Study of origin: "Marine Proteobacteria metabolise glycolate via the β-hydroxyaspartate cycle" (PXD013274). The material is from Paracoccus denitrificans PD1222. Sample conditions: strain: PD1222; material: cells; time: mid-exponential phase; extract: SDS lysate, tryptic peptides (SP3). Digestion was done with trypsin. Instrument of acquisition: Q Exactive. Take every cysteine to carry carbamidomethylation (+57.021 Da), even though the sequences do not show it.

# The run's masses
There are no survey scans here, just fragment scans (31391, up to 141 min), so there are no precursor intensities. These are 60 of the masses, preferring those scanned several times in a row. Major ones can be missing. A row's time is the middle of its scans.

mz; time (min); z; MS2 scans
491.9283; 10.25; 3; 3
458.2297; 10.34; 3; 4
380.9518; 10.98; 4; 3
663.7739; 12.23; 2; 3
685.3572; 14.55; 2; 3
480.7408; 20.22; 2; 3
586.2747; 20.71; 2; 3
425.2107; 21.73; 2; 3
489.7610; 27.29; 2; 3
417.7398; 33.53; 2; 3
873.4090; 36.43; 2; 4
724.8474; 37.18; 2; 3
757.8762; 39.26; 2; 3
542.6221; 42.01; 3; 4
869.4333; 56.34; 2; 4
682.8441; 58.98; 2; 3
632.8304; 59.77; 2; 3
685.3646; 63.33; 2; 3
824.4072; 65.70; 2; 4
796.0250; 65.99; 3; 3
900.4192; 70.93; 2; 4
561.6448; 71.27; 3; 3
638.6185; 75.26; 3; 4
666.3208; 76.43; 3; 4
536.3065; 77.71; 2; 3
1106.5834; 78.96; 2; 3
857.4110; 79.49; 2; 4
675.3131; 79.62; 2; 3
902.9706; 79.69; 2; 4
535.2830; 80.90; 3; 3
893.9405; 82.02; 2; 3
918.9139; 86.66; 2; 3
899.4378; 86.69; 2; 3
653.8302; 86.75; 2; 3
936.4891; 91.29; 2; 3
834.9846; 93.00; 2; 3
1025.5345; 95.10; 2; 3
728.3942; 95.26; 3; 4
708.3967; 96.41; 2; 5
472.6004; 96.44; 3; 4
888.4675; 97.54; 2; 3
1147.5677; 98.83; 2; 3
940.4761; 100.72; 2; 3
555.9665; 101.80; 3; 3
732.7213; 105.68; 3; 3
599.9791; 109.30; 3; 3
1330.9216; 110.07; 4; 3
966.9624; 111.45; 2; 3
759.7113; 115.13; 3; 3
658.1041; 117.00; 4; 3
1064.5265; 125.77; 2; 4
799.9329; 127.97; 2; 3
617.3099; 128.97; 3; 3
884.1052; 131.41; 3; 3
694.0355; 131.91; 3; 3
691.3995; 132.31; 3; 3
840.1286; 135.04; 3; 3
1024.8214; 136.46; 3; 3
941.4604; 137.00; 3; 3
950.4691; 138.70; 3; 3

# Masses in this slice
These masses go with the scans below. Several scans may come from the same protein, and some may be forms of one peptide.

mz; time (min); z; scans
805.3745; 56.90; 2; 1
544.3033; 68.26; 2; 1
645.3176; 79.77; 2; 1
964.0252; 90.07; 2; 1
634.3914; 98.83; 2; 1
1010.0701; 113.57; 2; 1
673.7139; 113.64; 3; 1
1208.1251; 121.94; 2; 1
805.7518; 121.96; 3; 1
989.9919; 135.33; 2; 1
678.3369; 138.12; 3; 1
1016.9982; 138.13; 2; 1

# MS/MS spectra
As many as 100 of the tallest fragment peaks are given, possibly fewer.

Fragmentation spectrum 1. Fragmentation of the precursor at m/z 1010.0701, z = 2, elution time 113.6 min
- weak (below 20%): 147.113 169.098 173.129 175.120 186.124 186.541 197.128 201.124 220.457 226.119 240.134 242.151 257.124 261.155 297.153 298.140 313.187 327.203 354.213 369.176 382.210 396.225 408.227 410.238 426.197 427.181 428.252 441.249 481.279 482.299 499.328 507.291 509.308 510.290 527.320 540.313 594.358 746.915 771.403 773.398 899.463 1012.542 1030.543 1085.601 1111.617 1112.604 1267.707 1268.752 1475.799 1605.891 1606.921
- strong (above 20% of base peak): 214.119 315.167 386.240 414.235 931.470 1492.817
Matches: {"TVNVLPQGVVLGATYVFNK": 0.99}
Ion assignments:
147.113  y1
173.129  a2
186.124  internal VN-CO
201.124  b2
214.119  internal VN
226.119  internal PQ
242.151  internal LGA
261.155  y2
297.153  b3-H2O
298.140  b3-NH3
313.187  internal VNV
315.167  b3
327.203  internal NVL
382.210  internal PQGV
386.240  a4
396.225  b4-H2O
408.227  y3
414.235  b4
481.279  internal PQGVV
499.328  a5
507.291  y4
509.308  b5-H2O
510.290  b5-NH3
527.320  b5
594.358  internal PQGVVL
746.915  y14 2+
771.403  y6
899.463  y8
1012.542  y9
1111.617  y10
1267.707  y12
1475.799  y14-NH3
1492.817  y14
1605.891  y15

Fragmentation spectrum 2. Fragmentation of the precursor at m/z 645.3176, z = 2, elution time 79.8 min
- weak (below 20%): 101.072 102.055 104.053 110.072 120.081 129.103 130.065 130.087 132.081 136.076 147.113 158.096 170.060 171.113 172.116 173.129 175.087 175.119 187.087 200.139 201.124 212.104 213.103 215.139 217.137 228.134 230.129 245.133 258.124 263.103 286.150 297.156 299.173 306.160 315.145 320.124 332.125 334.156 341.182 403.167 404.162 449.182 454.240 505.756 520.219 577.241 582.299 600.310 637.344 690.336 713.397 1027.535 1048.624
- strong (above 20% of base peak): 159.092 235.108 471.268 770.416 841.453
Matches: {"DFWAGLEPAQR": 0.99}
Ion assignments:
101.072  imm Q
102.055  imm E
120.081  imm F
159.092  imm W
171.113  internal GL
175.119  y1
230.129  internal WA-CO
235.108  a2
258.124  internal WA
263.103  b2
286.150  y2-NH3
297.156  internal PAQ
306.160  internal FW-CO
315.145  internal WAG
334.156  internal FW
449.182  b3
454.240  y4-NH3
471.268  y4
505.756  y9-NH3 2+
520.219  b4
577.241  b5
582.299  y5-H2O
600.310  y5
713.397  y6
770.416  y7
841.453  y8
1027.535  y9

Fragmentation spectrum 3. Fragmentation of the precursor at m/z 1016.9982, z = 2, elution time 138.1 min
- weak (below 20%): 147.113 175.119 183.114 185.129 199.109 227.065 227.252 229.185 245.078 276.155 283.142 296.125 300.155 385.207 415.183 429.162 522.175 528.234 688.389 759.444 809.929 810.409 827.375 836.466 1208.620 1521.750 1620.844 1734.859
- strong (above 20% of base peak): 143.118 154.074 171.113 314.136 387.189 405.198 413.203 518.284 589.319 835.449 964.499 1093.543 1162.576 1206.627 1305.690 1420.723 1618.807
Matches: {"GIEDPTDVLEEFVALEEK": 0.99}
Ion assignments:
143.118  a2
147.113  y1
171.113  b2
185.129  internal AL
199.109  internal PT
227.065  internal ED-H2O
245.078  internal ED
276.155  y2
296.125  internal DPT-H2O
300.155  b3
314.136  internal DPT
387.189  y3-H2O
405.198  y3
413.203  internal PTDV
415.183  b4
429.162  internal DPTD
518.284  y4
589.319  y5
688.389  y6
827.375  b8
835.449  y7
964.499  y8
1093.543  y9
1206.627  y10
1305.690  y11
1420.723  y12
1618.807  y14

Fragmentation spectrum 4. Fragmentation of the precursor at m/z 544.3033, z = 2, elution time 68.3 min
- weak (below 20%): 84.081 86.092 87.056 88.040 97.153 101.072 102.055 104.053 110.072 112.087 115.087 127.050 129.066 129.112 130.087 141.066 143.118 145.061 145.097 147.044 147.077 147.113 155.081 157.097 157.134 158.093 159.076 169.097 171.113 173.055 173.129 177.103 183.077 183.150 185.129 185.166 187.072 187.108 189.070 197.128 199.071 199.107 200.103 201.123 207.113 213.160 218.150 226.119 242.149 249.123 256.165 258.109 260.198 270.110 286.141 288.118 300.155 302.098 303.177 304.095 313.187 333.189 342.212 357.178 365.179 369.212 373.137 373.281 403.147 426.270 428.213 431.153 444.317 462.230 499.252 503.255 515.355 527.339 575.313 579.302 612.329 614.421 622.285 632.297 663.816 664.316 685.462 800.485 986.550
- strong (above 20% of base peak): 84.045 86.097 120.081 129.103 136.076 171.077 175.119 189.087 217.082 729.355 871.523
Matches: {"TDADAVAAILK": 0.99}
Ion assignments:
84.081  imm K-NH3
86.097  imm L/I
88.040  imm D
129.103  y1-H2O
130.087  y1-NH3
147.113  y1
189.087  a2
199.071  b2-H2O
217.082  b2
242.149  internal AVA
256.165  internal AAI
258.109  internal ADA
260.198  y2
270.110  b3-H2O
286.141  internal DAV
288.118  b3
302.098  internal DAD
313.187  internal AVAA
357.178  internal ADAV
373.137  internal DADA
373.281  y3
403.147  b4
444.317  y4
515.355  y5
614.421  y6
685.462  y7
800.485  y8
871.523  y9
986.550  y10

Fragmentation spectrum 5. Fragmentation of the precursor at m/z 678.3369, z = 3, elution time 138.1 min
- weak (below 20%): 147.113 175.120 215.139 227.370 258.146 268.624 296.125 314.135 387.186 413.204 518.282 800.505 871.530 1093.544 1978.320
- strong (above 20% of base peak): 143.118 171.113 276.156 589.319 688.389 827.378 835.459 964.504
Same neutral mass as scan 3, in a different charge state and at about the same time. Recurring here: scan 3's y1, y2, y4, y5, y6, y7, y8 and y9.
Matches: {"GIEDPTDVLEEFVALEEK": 0.99}
Ion assignments:
143.118  a2
147.113  y1
171.113  b2
258.146  y2-H2O
276.156  y2
296.125  internal DPT-H2O
314.135  internal DPT
387.186  y3-H2O
413.204  internal PTDV
518.282  y4
589.319  y5
688.389  y6
827.378  b8
835.459  y7
964.504  y8
1093.544  y9

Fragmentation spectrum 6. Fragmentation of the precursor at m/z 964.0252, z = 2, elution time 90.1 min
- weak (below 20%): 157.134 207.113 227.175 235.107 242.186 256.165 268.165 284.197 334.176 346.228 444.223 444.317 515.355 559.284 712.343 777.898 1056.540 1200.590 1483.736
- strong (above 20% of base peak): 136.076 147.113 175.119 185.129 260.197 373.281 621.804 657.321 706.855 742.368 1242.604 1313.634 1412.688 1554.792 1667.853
Against scan 4, this peptide measures about 839.44 Da heavier. The peaks in common include scan 4's y1, y2, y3, y4 and y5. Moved by the same mass: scan 4's b2 to 1056.540 (b10 here), b4 to 1242.604 (b12 here).
Matches: {"ALVADVDRTDADAVAAILK": 0.99}
Ion assignments:
147.113  y1
157.134  a2
185.129  b2
227.175  internal IL
242.186  y2-H2O
256.165  internal AAI
260.197  y2
284.197  b3
373.281  y3
444.223  internal RTDA
444.317  y4
515.355  y5
621.804  b12 2+
657.321  b13 2+
706.855  b14 2+
742.368  b15 2+
777.898  b16 2+
1056.540  b10
1242.604  b12
1313.634  b13
1412.688  b14
1483.736  b15
1554.792  b16
1667.853  b17

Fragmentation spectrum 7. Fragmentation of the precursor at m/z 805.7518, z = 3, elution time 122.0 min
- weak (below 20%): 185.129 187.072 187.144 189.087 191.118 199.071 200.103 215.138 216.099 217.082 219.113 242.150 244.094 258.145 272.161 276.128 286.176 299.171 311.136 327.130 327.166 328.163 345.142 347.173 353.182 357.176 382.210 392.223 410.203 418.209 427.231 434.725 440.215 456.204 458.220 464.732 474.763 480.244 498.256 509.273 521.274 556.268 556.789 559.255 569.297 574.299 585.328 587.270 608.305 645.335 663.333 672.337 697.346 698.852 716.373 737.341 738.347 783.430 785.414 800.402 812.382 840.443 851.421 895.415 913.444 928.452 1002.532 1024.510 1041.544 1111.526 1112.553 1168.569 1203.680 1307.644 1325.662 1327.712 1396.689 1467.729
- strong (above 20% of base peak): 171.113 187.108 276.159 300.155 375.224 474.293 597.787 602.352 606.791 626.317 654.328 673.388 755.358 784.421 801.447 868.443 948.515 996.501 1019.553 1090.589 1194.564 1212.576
Matches: {"IGEPTQELQDTLAAFQAQVVEK": 0.99}
Ion assignments:
171.113  b2
185.129  internal LA
187.072  internal GE
187.144  internal TL-CO
189.087  internal DT-CO
191.118  internal AF-CO
199.071  internal DT-H2O
200.103  internal QA
215.138  internal TL
216.099  internal QD-CO
217.082  internal DT
219.113  internal AF
242.150  internal LQ
244.094  internal QD
258.145  y2-H2O
272.161  a3
276.159  y2
286.176  internal TLA
299.171  internal AQV
300.155  b3
327.130  internal QDT-H2O
327.166  internal PTQ
328.163  internal QAQ
345.142  internal QDT
347.173  internal AFQ
357.176  internal LQD
375.224  y3
392.223  y7-H2O 2+
418.209  internal AAFQ
427.231  internal QAQV
474.293  y4
474.763  y8 2+
480.244  b5-H2O
498.256  b5
569.297  internal PTQEL
585.328  y5-NH3
602.352  y5
608.305  b6-H2O
626.317  b6
673.388  y6
737.341  b7-H2O
755.358  b7
783.430  y7-H2O
784.421  y7-NH3
801.447  y7
840.443  a8
851.421  b8-NH3
868.443  b8
948.515  y8
996.501  b9
1002.532  y9-NH3
1019.553  y9
1090.589  y10
1111.526  b10
1194.564  b11-H2O
1203.680  y11
1212.576  b11
1307.644  b12-H2O
1325.662  b12
1396.689  b13
1467.729  b14

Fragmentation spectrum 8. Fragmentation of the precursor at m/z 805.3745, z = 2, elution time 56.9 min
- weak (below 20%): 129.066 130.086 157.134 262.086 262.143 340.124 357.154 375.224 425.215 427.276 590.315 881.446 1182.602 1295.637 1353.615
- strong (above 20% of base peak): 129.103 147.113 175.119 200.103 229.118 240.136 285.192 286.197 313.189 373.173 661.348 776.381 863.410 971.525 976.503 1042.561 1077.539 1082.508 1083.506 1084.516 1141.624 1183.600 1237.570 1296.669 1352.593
Matches: {"GSIDCTLSDATNLDK": 0.99}
Ion assignments:
129.103  y1-H2O
130.086  y1-NH3
147.113  y1
229.118  internal ID
240.136  b3-H2O
262.086  internal CT
262.143  y2
373.173  b4
375.224  y3
590.315  y5
661.348  y6
776.381  y7
863.410  y8
976.503  y9
1077.539  y10
1237.570  y11
1352.593  y12

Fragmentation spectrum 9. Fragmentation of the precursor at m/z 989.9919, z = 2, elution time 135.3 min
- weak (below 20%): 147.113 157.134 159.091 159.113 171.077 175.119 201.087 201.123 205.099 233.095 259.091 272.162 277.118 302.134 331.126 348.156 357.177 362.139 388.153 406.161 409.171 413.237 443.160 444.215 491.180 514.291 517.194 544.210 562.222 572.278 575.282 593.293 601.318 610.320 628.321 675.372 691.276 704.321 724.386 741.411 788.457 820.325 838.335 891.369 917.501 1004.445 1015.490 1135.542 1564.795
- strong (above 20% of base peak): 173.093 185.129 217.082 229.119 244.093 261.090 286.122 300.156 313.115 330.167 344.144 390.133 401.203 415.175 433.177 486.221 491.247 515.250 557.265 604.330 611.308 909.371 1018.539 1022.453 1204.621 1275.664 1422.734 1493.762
Matches: {"DDLAAAFAWTELALTNEK": 0.98}
Ion assignments:
147.113  y1
159.091  imm W
300.156  internal DLA
344.144  b3
415.175  b4
486.221  b5
491.247  y4
557.265  b6
604.330  y5
675.372  y6
704.321  b7
788.457  y7
917.501  y8
1018.539  y9
1204.621  y10
1275.664  y11
1422.734  y12
1493.762  y13
1564.795  y14

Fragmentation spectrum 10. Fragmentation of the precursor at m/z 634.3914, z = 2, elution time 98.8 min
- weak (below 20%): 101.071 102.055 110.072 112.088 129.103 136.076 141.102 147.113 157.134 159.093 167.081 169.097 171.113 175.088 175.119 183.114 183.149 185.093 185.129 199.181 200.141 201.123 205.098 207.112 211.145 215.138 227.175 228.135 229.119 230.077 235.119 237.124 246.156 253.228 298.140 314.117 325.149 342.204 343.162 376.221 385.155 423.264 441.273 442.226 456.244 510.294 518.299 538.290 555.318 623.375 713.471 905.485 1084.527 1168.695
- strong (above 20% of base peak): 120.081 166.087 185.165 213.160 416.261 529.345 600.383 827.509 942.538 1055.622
Matches: {"VLLDNIALGLAR": 0.99}
Ion assignments:
112.088  imm R-NH3
157.134  internal IA-CO
171.113  internal LG
175.119  y1
185.129  internal IA
185.165  a2
199.181  internal LL-CO
200.141  internal NI-CO
201.123  internal LD-CO
213.160  b2
227.175  internal LL
228.135  internal NI
229.119  internal LD
230.077  internal DN
246.156  y2
342.204  internal LLD
343.162  internal LDN
416.261  y4
423.264  b4-H2O
441.273  b4
456.244  internal LLDN
529.345  y5
538.290  b5-NH3
555.318  b5
600.383  y6
713.471  y7
827.509  y8
942.538  y9
1055.622  y10
1168.695  y11

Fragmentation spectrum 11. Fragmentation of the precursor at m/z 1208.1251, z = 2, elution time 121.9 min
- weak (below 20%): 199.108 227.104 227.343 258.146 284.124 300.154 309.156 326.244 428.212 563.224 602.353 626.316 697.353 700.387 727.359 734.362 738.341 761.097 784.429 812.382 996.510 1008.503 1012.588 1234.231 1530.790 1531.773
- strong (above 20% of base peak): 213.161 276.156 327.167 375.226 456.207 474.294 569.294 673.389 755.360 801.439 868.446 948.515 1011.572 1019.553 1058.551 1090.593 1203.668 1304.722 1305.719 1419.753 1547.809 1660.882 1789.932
Same neutral mass as scan 7, at another charge and at about the same time. The peaks in common include scan 7's y4, y5, y6, y7, y8, y9, y10 and y11.
Matches: {"IGEPTQELQDTLAAFQAQVVEK": 0.99}
Ion assignments:
199.108  internal PT
227.104  internal EP
258.146  y2-H2O
276.156  y2
284.124  internal GEP
300.154  b3
309.156  internal PTQ-H2O
327.167  internal PTQ
375.226  y3
456.207  internal EPTQ
474.294  y4
569.294  internal PTQEL
602.353  y5
626.316  b6
673.389  y6
697.353  internal PTQELQ
727.359  a7
738.341  b7-NH3
755.360  b7
784.429  y7-NH3
801.439  y7
868.446  b8
948.515  y8
996.510  b9
1019.553  y9
1058.551  y19 2+
1090.593  y10
1203.668  y11
1304.722  y12
1305.719  y12 isotope
1419.753  y13
1530.790  y14-NH3
1547.809  y14
1660.882  y15
1789.932  y16

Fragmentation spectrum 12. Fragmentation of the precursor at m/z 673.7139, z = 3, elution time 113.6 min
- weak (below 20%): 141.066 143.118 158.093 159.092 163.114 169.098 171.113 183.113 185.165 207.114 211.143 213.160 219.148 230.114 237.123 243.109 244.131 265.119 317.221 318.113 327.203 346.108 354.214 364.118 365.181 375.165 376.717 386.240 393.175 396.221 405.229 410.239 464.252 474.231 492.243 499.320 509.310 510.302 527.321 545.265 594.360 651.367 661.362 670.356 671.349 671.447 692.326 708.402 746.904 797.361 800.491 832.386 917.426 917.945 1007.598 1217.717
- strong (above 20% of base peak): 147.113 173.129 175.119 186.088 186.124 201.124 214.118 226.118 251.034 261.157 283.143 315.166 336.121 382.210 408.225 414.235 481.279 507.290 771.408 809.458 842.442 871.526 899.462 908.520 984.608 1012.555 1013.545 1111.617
The same neutral mass as scan 1, at another charge and at about the same time. Shared peaks include scan 1's y2, y3, y4, y6, y8, y9, y10 and y14 2+.
Matches: {"TVNVLPQGVVLGATYVFNK": 0.99}
Ion assignments:
143.118  internal LG-CO
147.113  y1
158.093  internal QG-CO
171.113  internal LG
173.129  a2
183.113  b2-H2O
185.165  internal VL-CO
186.088  internal QG
186.124  internal VN-CO
201.124  b2
211.143  internal LP
213.160  internal VL
214.118  internal VN
226.118  internal PQ
230.114  internal GAT
237.123  internal TY-CO
244.131  y2-NH3
261.157  y2
265.119  internal TY
283.143  internal PQG
315.166  b3
327.203  internal NVL
382.210  internal PQGV
386.240  a4
393.175  internal GATY
396.221  b4-H2O
408.225  y3
414.235  b4
481.279  internal PQGVV
507.290  y4
509.310  b5-H2O
510.302  b5-NH3
527.321  b5
594.360  internal PQGVVL
670.356  y5
746.904  y14 2+
771.408  y6
809.458  b8
842.442  y7
899.462  y8
908.520  b9
1007.598  b10
1012.555  y9
1111.617  y10

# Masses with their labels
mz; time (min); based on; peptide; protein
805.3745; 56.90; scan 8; GSIDCTLSDATNLDK; TRAP dicarboxylate transporter-DctP subunit (A1B7W6)
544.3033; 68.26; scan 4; TDADAVAAILK; TRAP dicarboxylate transporter-DctP subunit (A1B7W6)
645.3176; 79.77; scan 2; DFWAGLEPAQR; TRAP dicarboxylate transporter-DctP subunit (A1B7W6)
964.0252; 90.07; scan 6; ALVADVDRTDADAVAAILK; TRAP dicarboxylate transporter-DctP subunit (A1B7W6)
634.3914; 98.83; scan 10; VLLDNIALGLAR; TRAP dicarboxylate transporter-DctP subunit (A1B7W6)
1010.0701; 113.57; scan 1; TVNVLPQGVVLGATYVFNK; TRAP dicarboxylate transporter-DctP subunit (A1B7W6)
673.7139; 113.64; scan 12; TVNVLPQGVVLGATYVFNK; TRAP dicarboxylate transporter-DctP subunit (A1B7W6)
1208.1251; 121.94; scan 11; IGEPTQELQDTLAAFQAQVVEK; TRAP dicarboxylate transporter-DctP subunit (A1B7W6)
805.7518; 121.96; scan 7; IGEPTQELQDTLAAFQAQVVEK; TRAP dicarboxylate transporter-DctP subunit (A1B7W6)
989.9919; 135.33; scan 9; DDLAAAFAWTELALTNEK; TRAP dicarboxylate transporter-DctP subunit (A1B7W6)
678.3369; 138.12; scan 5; GIEDPTDVLEEFVALEEK; TRAP dicarboxylate transporter-DctP subunit (A1B7W6)
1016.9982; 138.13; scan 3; GIEDPTDVLEEFVALEEK; TRAP dicarboxylate transporter-DctP subunit (A1B7W6)

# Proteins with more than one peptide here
- Scans 1, 2, 3, 4, 5, 6, 7, 8, 9, 10, 11 and 12: 9 peptides of TRAP dicarboxylate transporter-DctP subunit (Pden_3540, A1B7W6). These scans cover residues 109-126, 199-213, 223-252, 254-265, 288-309, 319-336 and 339-357 of its 372 residues.